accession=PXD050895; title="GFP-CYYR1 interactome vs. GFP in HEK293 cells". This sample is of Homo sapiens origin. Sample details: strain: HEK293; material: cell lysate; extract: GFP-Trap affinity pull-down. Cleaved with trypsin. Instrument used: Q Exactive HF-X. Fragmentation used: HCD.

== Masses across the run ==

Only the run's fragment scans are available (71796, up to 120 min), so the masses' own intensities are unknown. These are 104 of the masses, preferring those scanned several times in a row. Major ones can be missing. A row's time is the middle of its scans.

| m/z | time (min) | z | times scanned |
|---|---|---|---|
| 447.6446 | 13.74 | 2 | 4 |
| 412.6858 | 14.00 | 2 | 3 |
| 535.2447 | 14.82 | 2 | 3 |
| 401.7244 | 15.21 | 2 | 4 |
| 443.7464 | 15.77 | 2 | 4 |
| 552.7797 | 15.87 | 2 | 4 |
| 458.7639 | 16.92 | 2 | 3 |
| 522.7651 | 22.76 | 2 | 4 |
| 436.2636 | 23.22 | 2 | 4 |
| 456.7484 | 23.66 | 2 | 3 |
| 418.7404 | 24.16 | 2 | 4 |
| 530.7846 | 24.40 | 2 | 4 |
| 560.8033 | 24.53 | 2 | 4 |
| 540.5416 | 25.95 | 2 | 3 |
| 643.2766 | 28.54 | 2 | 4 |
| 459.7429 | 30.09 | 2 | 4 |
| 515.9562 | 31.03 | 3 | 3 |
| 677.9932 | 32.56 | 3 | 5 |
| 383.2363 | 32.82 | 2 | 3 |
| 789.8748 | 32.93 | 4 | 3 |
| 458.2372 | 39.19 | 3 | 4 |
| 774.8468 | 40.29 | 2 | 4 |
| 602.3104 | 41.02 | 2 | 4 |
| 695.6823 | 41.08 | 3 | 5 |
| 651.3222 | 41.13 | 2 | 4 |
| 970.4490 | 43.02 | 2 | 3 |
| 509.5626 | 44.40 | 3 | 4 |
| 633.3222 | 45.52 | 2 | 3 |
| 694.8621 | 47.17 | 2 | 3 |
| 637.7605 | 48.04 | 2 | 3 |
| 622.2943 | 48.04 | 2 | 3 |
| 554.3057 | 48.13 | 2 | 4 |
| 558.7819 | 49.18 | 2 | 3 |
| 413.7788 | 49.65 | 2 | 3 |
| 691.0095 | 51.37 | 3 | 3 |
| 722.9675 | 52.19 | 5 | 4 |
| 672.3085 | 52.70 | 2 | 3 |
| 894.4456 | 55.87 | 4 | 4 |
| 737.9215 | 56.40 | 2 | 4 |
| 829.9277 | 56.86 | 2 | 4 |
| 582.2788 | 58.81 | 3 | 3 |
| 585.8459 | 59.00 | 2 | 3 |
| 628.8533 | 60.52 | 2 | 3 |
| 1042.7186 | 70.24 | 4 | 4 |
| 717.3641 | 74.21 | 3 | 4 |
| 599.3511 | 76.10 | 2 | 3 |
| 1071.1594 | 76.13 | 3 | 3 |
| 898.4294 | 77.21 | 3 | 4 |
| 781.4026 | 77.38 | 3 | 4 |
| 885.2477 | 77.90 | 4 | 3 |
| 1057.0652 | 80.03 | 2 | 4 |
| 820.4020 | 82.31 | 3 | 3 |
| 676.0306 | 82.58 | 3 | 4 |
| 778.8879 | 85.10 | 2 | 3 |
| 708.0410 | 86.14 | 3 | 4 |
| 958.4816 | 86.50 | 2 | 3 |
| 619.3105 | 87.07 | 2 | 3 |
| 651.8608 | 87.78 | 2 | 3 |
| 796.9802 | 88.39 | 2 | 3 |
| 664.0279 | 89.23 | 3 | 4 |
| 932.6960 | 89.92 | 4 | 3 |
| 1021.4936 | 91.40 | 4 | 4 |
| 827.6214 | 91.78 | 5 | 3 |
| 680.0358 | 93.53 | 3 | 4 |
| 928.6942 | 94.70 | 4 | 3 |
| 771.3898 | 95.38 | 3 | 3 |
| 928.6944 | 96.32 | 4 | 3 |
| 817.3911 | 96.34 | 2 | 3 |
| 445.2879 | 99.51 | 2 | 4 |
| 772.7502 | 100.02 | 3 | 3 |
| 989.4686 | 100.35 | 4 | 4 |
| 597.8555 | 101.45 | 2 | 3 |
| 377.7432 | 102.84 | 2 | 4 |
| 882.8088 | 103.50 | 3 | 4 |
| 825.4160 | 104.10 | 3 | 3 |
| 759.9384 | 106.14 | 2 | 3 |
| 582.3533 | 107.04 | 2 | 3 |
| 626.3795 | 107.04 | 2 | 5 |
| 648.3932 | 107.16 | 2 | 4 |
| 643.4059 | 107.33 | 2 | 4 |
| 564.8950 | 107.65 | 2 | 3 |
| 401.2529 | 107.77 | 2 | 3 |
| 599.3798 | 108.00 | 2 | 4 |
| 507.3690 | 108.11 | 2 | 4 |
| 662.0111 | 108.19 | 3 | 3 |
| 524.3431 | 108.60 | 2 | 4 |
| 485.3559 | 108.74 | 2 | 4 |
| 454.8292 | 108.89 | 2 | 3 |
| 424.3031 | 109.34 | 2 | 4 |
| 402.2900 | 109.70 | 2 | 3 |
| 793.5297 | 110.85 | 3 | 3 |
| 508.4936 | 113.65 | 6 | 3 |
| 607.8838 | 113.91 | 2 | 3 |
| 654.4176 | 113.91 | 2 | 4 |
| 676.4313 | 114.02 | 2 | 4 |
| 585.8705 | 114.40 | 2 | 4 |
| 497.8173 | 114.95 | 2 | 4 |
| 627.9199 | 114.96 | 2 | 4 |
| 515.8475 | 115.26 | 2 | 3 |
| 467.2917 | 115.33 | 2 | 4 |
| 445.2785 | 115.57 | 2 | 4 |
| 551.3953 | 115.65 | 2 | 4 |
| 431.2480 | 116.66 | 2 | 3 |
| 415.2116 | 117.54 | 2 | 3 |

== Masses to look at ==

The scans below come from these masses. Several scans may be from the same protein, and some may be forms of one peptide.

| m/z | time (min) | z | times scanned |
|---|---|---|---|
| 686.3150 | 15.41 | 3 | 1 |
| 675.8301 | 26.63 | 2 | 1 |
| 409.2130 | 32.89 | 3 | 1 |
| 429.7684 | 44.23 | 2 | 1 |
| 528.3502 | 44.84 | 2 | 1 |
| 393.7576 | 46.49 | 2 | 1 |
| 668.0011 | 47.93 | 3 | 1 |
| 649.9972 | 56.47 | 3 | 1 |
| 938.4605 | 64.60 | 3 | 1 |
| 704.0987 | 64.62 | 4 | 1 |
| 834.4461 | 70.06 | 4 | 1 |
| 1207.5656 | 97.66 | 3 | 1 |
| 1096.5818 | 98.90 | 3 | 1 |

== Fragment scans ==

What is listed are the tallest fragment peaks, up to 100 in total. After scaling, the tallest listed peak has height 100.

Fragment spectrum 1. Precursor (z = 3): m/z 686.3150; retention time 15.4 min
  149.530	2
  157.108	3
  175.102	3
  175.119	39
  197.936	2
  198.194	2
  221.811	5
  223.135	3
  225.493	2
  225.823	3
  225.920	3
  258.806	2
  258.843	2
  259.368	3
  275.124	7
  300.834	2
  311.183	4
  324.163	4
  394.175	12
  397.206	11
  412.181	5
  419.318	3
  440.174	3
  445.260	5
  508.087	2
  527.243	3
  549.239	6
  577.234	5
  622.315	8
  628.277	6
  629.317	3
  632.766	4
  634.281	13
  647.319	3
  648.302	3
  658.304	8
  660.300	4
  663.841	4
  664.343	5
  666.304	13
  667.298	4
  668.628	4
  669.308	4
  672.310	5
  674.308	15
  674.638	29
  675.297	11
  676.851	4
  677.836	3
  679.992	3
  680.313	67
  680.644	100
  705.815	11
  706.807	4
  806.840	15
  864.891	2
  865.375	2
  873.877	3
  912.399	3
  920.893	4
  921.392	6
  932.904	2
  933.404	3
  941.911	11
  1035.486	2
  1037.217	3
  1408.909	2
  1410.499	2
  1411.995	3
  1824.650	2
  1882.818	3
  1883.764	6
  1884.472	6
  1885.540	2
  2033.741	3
Explained peaks:
- y1-H2O, 157.108
- y1, 175.119
- y3++, 223.135
- b3, 311.183
- y5++, 324.163
- b8++, 397.206
- y3, 445.260
- b10++, 527.243
- y5-H2O, 629.317
- y10++, 632.766
- y5, 647.319
- b12++, 648.302
- prec-H2O+++, 680.313
- prec-NH3+++, 680.644
- b13++, 705.815
- b15++, 806.840
- y15-H2O++, 864.891
- y15-NH3++, 865.375
- y15++, 873.877
- b17-H2O++, 932.904
- b17-NH3++, 933.404
- b17++, 941.911
- b10-H2O, 1035.486
- b17, 1882.818
Hits: {"GPRPGRGDMEQNDSDNRR": 0.90}
Protein: Ras GTPase-activating protein-binding protein 2 (G3BP2, Q9UN86)

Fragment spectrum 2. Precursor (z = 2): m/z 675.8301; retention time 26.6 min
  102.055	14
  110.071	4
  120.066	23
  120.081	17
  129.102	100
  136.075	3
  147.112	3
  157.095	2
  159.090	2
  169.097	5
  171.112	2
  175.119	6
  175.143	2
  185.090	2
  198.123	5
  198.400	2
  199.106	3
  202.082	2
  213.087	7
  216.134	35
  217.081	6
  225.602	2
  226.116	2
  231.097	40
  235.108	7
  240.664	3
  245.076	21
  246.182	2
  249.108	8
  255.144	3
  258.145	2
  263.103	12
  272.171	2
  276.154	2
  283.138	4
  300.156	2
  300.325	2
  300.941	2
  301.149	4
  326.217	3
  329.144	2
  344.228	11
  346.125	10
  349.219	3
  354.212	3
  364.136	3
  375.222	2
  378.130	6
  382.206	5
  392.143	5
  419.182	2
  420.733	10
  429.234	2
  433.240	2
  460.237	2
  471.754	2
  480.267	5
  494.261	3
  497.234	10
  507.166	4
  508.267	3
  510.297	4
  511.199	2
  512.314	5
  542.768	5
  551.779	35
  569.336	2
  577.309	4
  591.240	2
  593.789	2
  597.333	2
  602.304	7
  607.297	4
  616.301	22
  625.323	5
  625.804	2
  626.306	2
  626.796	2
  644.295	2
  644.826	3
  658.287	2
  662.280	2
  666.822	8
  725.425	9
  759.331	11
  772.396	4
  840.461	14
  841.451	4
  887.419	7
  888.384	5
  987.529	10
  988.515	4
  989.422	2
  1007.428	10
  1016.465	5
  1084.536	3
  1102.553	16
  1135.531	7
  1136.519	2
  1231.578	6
Explained peaks:
- y1-H2O, 102.055
- y1, 120.066
- immonium F, 120.081
- internal GV-CO, 129.102
- internal GV, 157.095
- internal PA, 169.097
- b2-H2O, 198.123
- b2-NH3, 199.106
- b2, 216.134
- internal DE-CO, 217.081
- internal PAG, 226.116
- y2-H2O, 231.097
- internal DF-CO, 235.108
- internal DE, 245.076
- y2, 249.108
- internal DF, 263.103
- internal PAGG, 283.138
- b3-H2O, 326.217
- internal GGVD, 329.144
- b3, 344.228
- y3-H2O, 346.125
- b8-H2O++, 354.212
- y3, 364.136
- internal DFD, 378.130
- internal PAGGV, 382.206
- internal FDE, 392.143
- b9++, 420.733
- b10++, 494.261
- internal PAGGVD, 497.234
- y4, 511.199
- b5, 512.314
- b11-H2O++, 542.768
- b11++, 551.779
- b6, 569.336
- b12-H2O++, 607.297
- b12++, 616.301
- prec-H2O++, 666.822
- b8, 725.425
- b9, 840.461
- b10, 987.529
- y10-H2O, 989.422
- y10, 1007.428
- b11-H2O, 1084.536
- b11, 1102.553
- y11, 1135.531
- b12, 1231.578
Hits: {"SKKPAGGVDFDET": 0.99}
Protein: Protein PAXX (PAXX, Q9BUH6)

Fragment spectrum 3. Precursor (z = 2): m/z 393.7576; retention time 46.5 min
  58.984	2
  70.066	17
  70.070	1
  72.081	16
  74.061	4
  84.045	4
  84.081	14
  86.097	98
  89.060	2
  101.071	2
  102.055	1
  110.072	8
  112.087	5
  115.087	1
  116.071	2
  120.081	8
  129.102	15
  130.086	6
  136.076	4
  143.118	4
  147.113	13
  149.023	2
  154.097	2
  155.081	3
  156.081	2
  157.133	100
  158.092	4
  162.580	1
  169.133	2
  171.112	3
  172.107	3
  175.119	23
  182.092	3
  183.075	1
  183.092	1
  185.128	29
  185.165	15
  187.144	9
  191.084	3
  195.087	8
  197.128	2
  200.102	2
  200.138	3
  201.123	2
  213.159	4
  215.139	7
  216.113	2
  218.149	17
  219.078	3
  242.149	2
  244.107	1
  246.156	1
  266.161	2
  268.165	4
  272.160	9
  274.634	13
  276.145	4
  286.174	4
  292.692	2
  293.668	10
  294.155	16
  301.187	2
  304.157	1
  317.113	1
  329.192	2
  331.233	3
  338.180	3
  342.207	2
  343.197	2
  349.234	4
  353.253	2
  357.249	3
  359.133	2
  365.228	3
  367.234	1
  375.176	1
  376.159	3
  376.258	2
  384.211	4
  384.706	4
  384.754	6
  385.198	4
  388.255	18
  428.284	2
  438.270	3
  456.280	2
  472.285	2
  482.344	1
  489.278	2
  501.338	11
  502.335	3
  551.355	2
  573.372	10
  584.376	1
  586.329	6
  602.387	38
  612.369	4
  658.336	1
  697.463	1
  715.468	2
Explained peaks:
- immonium T, 74.061
- immonium K-NH3, 84.081
- immonium L/I, 86.097
- y1-H2O, 129.102
- y1-NH3, 130.086
- internal LG-CO, 143.118
- y1, 147.113
- a2, 157.133
- internal LG, 171.112
- b2, 185.128
- internal LT-CO, 187.144
- internal LT-H2O, 197.128
- y2-H2O, 200.138
- y2-NH3, 201.123
- internal LT, 215.139
- y2, 218.149
- internal GLA, 242.149
- b3-H2O, 268.165
- internal TLG, 272.160
- b3, 286.174
- y6-H2O++, 292.692
- y3, 331.233
- y7-H2O++, 349.234
- prec-H2O++, 384.754
- y4, 388.255
- a5, 428.284
- b5-H2O, 438.270
- b5, 456.280
- y5, 501.338
- b6-H2O, 551.355
- y6-H2O, 584.376
- y6, 602.387
- y7-H2O, 697.463
- y7, 715.468
Hits: {"ALTLGLAK": 0.99}
Protein: Protein PAXX (PAXX, Q9BUH6)

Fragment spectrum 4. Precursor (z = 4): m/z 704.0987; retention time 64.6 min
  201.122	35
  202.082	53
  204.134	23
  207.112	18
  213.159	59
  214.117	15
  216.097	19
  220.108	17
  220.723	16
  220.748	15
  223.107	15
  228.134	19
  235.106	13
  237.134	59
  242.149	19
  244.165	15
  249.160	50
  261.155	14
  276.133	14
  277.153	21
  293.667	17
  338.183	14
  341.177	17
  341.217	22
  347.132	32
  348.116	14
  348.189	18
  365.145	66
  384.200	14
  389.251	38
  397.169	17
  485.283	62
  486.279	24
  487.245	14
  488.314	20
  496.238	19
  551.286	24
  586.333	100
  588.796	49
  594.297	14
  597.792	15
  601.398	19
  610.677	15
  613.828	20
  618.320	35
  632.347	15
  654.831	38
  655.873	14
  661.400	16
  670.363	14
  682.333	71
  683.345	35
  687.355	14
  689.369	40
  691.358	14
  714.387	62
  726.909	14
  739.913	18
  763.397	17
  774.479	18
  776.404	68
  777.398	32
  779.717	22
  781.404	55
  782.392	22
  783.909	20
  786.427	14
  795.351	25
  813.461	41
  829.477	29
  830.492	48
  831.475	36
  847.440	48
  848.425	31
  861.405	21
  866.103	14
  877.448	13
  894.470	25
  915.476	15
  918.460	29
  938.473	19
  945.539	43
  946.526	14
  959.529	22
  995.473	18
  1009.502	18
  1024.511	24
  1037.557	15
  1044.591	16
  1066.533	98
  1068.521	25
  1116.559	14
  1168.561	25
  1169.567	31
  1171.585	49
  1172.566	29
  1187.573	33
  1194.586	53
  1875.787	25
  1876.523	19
Explained peaks:
- b2, 202.082
- y2, 204.134
- b3-H2O, 347.132
- b3-NH3, 348.116
- b3, 365.145
- y4, 389.251
- y5, 488.314
- y6, 601.398
- y9, 945.539
- y10, 1044.591
- y22++, 1168.561
Hits: {"NSYIAYIEDHSGNGTFVNTELVGKGK": 0.90}
Protein: Serine/threonine-protein kinase Chk2 (CHEK2, O96017)

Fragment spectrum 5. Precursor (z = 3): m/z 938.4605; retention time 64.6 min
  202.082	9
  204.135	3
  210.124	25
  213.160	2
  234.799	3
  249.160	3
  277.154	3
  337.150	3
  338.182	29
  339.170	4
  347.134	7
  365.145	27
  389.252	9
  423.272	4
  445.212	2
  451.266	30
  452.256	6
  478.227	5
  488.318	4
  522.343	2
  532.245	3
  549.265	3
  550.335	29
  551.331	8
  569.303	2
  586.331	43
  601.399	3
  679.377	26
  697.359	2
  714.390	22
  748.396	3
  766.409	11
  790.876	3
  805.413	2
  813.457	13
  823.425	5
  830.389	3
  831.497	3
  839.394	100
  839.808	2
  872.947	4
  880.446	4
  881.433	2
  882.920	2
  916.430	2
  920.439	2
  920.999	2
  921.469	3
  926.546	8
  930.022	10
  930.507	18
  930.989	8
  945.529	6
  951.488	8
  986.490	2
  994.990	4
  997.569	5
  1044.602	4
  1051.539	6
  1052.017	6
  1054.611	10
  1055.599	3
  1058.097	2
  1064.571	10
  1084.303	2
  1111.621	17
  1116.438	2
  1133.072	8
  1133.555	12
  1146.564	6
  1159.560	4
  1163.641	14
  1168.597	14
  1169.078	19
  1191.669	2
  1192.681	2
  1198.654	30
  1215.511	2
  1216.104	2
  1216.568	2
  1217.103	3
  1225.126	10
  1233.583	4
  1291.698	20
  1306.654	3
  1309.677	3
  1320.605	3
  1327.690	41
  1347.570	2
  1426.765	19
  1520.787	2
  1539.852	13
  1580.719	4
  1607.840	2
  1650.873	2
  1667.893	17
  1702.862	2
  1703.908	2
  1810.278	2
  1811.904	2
Same neutral mass as scan 4, at another charge and at about the same time. Recurring here: that scan's b2, b3, y2, y4, y5, y6, y9 and y10.
Explained peaks:
- b2, 202.082
- y2, 204.135
- a3, 337.150
- b3-H2O, 347.134
- b3, 365.145
- y4, 389.252
- b4, 478.227
- y5, 488.318
- b5-NH3, 532.245
- b5, 549.265
- y6, 601.399
- y8, 831.497
- y17++, 872.947
- y18-H2O++, 921.469
- y9, 945.529
- y19-NH3++, 986.490
- y19++, 994.990
- y10, 1044.602
- y20++, 1051.539
- y21++, 1133.072
- y22-H2O++, 1159.560
- y22++, 1168.597
- y11, 1191.669
- y11 13C, 1192.681
- y23-H2O++, 1216.104
- y23++, 1225.126
- y24++, 1306.654
- y15, 1520.787
- y16, 1607.840
Hits: {"NSYIAYIEDHSGNGTFVNTELVGKGK": 0.99}
Protein: Serine/threonine-protein kinase Chk2 (CHEK2, O96017)

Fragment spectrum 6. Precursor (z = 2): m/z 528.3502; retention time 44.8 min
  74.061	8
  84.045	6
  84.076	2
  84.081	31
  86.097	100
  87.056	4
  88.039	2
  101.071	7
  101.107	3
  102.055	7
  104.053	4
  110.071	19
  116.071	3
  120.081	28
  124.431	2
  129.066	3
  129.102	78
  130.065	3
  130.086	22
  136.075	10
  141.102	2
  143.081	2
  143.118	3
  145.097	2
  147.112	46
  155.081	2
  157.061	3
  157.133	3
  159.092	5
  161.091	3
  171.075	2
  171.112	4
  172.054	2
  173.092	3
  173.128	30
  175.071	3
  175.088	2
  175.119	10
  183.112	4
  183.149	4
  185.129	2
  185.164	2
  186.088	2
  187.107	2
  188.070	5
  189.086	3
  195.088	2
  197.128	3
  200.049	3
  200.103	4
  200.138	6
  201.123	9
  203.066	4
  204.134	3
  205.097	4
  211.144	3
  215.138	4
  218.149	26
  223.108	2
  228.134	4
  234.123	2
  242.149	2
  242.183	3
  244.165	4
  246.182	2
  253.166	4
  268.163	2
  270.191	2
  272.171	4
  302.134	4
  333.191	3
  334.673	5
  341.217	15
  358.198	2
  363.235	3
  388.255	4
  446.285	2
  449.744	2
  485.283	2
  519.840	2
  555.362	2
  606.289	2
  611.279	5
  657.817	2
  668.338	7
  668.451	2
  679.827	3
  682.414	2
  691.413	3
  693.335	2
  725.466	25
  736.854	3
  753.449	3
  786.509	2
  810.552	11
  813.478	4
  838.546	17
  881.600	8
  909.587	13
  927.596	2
Relative to scan 3, the neutral mass is about 269.19 Da heavier. Recurring here: scan 3's y1, y2 and y4. Moved by the same mass: that scan's b3 to 555.362 (b5 here), b5 to 725.466 (b7 here).
Explained peaks:
- immonium T, 74.061
- immonium K-NH3, 84.081
- immonium L/I, 86.097
- immonium K, 101.107
- y1-H2O, 129.102
- y1-NH3, 130.086
- y1, 147.112
- y2-H2O, 200.138
- y2-NH3, 201.123
- y2, 218.149
- internal GLA, 242.149
- b2-NH3, 253.166
- b2, 270.191
- b7++, 363.235
- y4, 388.255
- b9-H2O++, 446.285
- prec-NH3++, 519.840
- b5, 555.362
- b6, 668.451
- b7, 725.466
- y8, 786.509
- a8, 810.552
- b8, 838.546
- b9, 909.587
Hits: {"LRALTLGLAK": 0.99}
Protein: Protein PAXX (PAXX, Q9BUH6)

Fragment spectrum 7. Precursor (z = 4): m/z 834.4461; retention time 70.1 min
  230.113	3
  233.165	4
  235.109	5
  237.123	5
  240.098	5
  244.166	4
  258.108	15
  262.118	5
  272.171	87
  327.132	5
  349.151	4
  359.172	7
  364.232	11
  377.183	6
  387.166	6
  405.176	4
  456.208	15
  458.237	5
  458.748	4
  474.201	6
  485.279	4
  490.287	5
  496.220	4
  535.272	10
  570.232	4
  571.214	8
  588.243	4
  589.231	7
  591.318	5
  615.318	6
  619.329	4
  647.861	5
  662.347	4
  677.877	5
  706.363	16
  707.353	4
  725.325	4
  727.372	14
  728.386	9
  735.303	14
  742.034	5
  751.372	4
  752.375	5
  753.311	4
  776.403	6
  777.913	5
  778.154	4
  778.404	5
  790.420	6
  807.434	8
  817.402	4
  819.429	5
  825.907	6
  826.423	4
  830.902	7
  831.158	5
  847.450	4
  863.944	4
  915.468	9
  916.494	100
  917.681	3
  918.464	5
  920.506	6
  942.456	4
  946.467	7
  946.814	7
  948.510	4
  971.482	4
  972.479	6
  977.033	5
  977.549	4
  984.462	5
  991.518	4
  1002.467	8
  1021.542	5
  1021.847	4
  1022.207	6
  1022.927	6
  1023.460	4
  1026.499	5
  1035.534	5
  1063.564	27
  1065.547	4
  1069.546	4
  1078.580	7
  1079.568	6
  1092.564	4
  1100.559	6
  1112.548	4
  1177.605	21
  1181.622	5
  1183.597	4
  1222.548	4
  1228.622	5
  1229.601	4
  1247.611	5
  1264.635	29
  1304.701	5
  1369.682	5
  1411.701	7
Explained peaks:
- y2, 272.171
- internal GMVA, 359.172
- b3, 364.232
- internal PVGSD, 456.208
- b6-H2O, 591.318
- y7, 727.372
- b14++, 728.386
- b17++, 863.944
- b18++, 920.506
- b19++, 977.033
- y10, 1026.499
- b10, 1035.534
- y20++, 1065.547
- b11, 1092.564
- b25++, 1304.701
Hits: {"ILHGGMVAQQGLLHVGDIIKEVNGQPVGSDPR": 0.90}
Protein: MAGUK p55 subfamily member 2 (MPP2, Q14168)
Likely also present: EGAFSNFPISEETIK [z=2] - b3 258.108, b4 405.176, y4 490.287, y5 619.329, y6 706.363, y8 916.494, y9 1063.564, y10 1177.605, y11 1264.635, y12 1411.701

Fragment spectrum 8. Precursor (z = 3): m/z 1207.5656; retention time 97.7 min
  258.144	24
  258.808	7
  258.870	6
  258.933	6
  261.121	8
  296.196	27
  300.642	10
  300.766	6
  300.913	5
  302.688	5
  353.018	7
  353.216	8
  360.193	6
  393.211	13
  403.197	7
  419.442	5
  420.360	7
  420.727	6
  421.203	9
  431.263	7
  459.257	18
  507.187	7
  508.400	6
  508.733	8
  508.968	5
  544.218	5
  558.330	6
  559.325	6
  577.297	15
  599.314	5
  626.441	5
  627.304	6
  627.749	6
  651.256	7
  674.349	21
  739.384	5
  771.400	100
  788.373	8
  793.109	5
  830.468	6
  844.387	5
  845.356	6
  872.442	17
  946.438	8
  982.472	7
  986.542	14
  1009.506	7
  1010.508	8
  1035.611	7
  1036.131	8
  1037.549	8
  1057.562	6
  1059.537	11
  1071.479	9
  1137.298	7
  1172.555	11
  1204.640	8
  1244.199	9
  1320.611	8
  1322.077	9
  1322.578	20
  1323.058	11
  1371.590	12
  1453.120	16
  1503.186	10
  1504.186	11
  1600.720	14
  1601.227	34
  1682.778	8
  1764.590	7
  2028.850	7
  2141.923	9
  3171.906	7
Explained peaks:
- b3, 258.144
- internal PVV, 296.196
- a4, 393.211
- b4-H2O, 403.197
- b4, 421.203
- internal VYPV, 459.257
- y5, 577.297
- b6-H2O, 599.314
- y6, 674.349
- y7, 771.400
- y8, 872.442
- y9, 1009.506
- y9 13C, 1010.508
- y18++, 1071.479
- y10, 1172.555
- y23++, 1322.077
- y23++ 13C, 1322.578
- y24++, 1371.590
- y25++, 1453.120
- y28++, 1600.720
- y28++ 13C, 1601.227
- y14, 1682.778
- y17, 2028.850
- y18, 2141.923
Hits: {"GTVYPVVYVDDSAILDCQFSEFYHTPPPGFEK": 0.90}
Protein: SPRY domain-containing protein 7 (SPRYD7, Q5W111)

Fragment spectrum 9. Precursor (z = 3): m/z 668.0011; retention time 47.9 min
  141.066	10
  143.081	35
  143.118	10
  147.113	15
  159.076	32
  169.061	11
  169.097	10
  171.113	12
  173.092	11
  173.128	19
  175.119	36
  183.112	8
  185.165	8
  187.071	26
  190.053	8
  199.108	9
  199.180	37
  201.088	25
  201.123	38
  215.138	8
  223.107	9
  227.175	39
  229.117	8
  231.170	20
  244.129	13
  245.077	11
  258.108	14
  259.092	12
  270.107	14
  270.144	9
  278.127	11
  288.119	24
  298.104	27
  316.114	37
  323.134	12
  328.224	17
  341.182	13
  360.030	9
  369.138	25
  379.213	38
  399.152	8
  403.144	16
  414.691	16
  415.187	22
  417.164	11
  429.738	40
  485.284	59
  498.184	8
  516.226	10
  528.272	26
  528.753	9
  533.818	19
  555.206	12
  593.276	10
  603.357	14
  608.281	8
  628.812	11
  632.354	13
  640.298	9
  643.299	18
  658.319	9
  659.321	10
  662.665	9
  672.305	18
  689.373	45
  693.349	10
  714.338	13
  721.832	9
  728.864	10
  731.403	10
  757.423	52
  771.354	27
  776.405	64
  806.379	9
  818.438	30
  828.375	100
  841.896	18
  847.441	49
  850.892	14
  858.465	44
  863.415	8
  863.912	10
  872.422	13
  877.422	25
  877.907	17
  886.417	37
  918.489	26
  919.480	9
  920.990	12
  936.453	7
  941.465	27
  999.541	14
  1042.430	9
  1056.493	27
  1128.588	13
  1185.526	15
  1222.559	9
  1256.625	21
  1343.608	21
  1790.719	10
Explained peaks:
- a2, 159.076
- b2-H2O, 169.061
- b2, 187.071
- y2, 231.170
- a3, 288.119
- b3-H2O, 298.104
- b3, 316.114
- b4-H2O, 369.138
- b5-H2O, 498.184
- b6-H2O, 555.206
- b14++, 714.338
- b16-H2O++, 806.379
- b17-H2O++, 841.896
- b17++, 850.892
- b18-NH3++, 877.907
- b18++, 886.417
Hits: {"EGEAEGAETTKRPAVCAAVL": 0.90}
Protein: Serine/threonine-protein kinase Chk2 (CHEK2, O96017)
Likely also present: AATGEEVSAEDLGGADLHCR [z=3] - b2 143.081, y1 175.119, b3 244.129, y2 278.127, y3 415.187, y4 528.272, y5 643.299, y7 771.354, y8 828.375, y9 941.465, y10 1056.493, y11 1185.526, y13 1343.608

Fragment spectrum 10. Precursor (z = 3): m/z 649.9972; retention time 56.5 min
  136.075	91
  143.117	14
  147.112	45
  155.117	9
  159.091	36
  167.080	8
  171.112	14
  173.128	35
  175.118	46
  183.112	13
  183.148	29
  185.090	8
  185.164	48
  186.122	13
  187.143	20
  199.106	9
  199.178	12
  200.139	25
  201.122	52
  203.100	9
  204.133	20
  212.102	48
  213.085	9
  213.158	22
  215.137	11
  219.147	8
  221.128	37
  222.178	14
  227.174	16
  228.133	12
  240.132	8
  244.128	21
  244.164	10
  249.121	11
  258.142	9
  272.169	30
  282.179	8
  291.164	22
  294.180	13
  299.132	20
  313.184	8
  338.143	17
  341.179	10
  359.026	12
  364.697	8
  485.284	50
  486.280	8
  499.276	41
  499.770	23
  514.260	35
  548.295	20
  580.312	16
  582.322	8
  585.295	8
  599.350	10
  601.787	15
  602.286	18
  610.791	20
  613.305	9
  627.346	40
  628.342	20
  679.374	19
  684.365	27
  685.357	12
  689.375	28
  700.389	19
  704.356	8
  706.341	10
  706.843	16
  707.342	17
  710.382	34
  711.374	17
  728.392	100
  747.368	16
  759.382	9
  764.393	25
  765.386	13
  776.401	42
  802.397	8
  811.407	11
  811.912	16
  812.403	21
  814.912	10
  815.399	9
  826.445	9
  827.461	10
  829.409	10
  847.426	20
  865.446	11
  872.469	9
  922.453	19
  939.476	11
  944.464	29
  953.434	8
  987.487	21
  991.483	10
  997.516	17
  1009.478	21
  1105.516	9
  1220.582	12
Explained peaks:
- y1, 147.112
- y2-H2O, 186.122
- y2, 204.133
- internal GSL-H2O, 240.132
- b4-NH3++, 249.121
- internal GSL, 258.142
- y3, 291.164
- internal PNS, 299.132
- b6++, 364.697
- b4, 514.260
- y6, 548.295
- a5, 599.350
- y13-H2O++, 601.787
- y13-NH3++, 602.286
- y13++, 610.791
- b5, 627.346
- a6, 700.389
- b6-H2O, 710.382
- b6-NH3, 711.374
- b6, 728.392
- y8-NH3, 747.368
- y8, 764.393
- b16++, 829.409
- y9-H2O, 847.426
- y9, 865.446
- y10, 922.453
- b8, 939.476
- y11-H2O, 991.483
- y11, 1009.478
- y12-H2O, 1105.516
- y13, 1220.582
Hits: {"RDLELTPNSGTLCGSLSGK": 0.99}
Protein: MAGUK p55 subfamily member 2 (MPP2, Q14168)

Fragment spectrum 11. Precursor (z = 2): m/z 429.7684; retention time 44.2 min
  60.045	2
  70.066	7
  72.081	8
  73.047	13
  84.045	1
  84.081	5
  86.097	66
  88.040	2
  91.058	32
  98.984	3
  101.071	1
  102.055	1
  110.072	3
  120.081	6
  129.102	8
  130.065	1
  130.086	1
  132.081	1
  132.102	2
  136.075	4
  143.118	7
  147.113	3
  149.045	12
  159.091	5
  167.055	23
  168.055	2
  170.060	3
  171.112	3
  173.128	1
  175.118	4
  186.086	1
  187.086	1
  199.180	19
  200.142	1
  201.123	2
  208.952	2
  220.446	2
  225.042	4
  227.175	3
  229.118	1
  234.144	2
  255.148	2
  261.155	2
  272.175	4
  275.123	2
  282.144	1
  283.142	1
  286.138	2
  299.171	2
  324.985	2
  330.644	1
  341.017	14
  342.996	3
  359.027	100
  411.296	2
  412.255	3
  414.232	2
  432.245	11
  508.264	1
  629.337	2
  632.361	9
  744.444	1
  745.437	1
Explained peaks:
- immonium S, 60.045
- immonium P, 70.066
- immonium K-NH3, 84.081
- immonium L/I, 86.097
- y1-H2O, 129.102
- y1-NH3, 130.086
- y1, 147.113
- a2, 199.180
- b2, 227.175
- y2, 234.144
- internal PTS, 286.138
- y4-H2O, 414.232
- y4, 432.245
- y6, 632.361
- y7, 745.437
Hits: {"LISLPTSK": 0.99}
Protein: Mismatch repair endonuclease PMS2 (PMS2, P54278)

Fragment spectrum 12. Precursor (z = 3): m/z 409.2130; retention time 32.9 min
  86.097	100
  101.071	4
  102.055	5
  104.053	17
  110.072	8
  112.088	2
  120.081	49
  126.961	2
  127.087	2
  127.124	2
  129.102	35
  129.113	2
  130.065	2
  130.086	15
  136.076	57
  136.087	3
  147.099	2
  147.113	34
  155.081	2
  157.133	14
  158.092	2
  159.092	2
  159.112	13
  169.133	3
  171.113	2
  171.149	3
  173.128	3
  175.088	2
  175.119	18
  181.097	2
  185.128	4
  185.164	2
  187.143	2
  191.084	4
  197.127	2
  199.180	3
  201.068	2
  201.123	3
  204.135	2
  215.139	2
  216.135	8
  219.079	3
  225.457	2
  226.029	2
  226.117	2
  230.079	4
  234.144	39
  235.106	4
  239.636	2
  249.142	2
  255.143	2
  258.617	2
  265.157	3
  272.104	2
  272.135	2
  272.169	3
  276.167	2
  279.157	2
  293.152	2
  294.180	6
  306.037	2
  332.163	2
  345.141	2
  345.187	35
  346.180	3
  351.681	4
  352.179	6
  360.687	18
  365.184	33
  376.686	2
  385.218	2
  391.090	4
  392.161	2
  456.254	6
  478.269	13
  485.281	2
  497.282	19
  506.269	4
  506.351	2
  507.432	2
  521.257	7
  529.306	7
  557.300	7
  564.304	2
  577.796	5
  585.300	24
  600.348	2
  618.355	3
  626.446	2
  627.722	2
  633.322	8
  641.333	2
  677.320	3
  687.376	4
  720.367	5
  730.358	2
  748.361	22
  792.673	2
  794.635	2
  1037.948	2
Explained peaks:
- immonium L/I, 86.097
- immonium E, 102.055
- immonium M, 104.053
- immonium R-NH3, 112.088
- y1-H2O, 129.102
- immonium R, 129.113
- y1-NH3, 130.086
- immonium Y, 136.076
- y1, 147.113
- a2, 157.133
- b2, 185.128
- internal MS-CO, 191.084
- internal MS-H2O, 201.068
- y2-H2O, 216.135
- internal MS, 219.079
- y2, 234.144
- y4++, 239.636
- internal RD, 272.135
- b5++, 293.152
- internal IMS, 332.163
- y3, 365.184
- y6-H2O++, 376.686
- internal LRD, 385.218
- b4, 456.254
- y4, 478.269
- y8++, 521.257
- a5, 557.300
- y9++, 577.796
- b5, 585.300
- y5, 641.333
- a6, 720.367
- b6-H2O, 730.358
- b6, 748.361
Hits: {"ALRDEYIMSK": 0.99}
Protein: Serine/threonine-protein kinase Chk2 (CHEK2, O96017)

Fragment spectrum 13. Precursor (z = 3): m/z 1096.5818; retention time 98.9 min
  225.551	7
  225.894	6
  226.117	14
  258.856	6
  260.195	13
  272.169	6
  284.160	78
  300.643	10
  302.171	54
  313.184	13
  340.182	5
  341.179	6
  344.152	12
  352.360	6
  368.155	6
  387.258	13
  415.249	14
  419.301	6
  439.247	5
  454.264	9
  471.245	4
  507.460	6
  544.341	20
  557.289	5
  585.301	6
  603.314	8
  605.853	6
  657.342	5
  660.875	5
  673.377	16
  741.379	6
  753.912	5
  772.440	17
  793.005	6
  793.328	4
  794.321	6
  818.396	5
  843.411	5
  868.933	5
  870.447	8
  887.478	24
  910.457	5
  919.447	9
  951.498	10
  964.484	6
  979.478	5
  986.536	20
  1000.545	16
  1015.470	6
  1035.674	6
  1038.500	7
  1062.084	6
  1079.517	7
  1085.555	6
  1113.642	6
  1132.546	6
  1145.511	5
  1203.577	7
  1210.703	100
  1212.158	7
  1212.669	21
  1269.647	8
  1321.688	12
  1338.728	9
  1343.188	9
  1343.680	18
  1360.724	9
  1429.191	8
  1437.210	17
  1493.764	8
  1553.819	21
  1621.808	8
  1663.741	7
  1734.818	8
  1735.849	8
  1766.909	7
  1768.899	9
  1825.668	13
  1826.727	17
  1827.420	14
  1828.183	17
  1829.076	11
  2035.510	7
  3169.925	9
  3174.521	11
Explained peaks:
- internal QP, 226.117
- y2, 260.195
- b3-H2O, 284.160
- b3, 302.171
- internal SQQ, 344.152
- a4, 387.258
- b4, 415.249
- b5-H2O, 454.264
- y5, 544.341
- b6-H2O, 585.301
- b6, 603.314
- y11++, 605.853
- y12-H2O++, 660.875
- y6, 673.377
- y7, 772.440
- b15++, 818.396
- y8-NH3, 870.447
- y8, 887.478
- y9, 1000.545
- b20-NH3++, 1079.517
- y10, 1113.642
- y11, 1210.703
- y22++, 1212.158
- y23++, 1269.647
- y12, 1338.728
- y24++, 1343.188
- y24++ 13C, 1343.680
- y26++, 1437.210
- y27++, 1493.764
- y14, 1553.819
Hits: {"TSLIGMFDSDVNKLNVSQQPLLDVEGNLIK": 0.90}
Protein: Mismatch repair endonuclease PMS2 (PMS2, P54278)

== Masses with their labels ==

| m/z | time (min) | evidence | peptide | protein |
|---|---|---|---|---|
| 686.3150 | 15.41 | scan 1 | GPRPGRGDMEQNDSDNRR | G3BP2 |
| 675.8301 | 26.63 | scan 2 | SKKPAGGVDFDET | PAXX |
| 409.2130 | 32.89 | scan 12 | ALRDEYIMSK | CHEK2 |
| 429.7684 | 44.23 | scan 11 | LISLPTSK | PMS2 |
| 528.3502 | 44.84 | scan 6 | LRALTLGLAK | PAXX |
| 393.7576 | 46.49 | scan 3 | ALTLGLAK | PAXX |
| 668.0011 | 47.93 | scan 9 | EGEAEGAETTKRPAVCAAVL | CHEK2 |
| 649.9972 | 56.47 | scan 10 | RDLELTPNSGTLCGSLSGK | MPP2 |
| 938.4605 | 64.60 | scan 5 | NSYIAYIEDHSGNGTFVNTELVGKGK | CHEK2 |
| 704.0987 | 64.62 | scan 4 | NSYIAYIEDHSGNGTFVNTELVGKGK | CHEK2 |
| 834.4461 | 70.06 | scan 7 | ILHGGMVAQQGLLHVGDIIKEVNGQPVGSDPR | MPP2 |
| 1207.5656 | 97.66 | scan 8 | GTVYPVVYVDDSAILDCQFSEFYHTPPPGFEK | SPRYD7 |
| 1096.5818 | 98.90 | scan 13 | TSLIGMFDSDVNKLNVSQQPLLDVEGNLIK | PMS2 |

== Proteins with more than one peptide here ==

- Scans 2, 3 and 6: 3 peptides of Protein PAXX (PAXX, Q9BUH6). These scans cover residues 121-130 and 192-204 of its 204 residues.
- Scans 4, 5, 9 and 12: 3 peptides of Serine/threonine-protein kinase Chk2 (CHEK2, O96017). These scans cover residues 154-179, 215-224 and 524-543 of its 543 residues.
- Scans 7 and 10: 2 peptides of MAGUK p55 subfamily member 2 (MPP2, Q14168). These scans cover residues 191-222 and 322-340 of its 576 residues.
- Scans 11 and 13: 2 peptides of Mismatch repair endonuclease PMS2 (PMS2, P54278). These scans cover residues 357-386 and 767-774 of its 862 residues.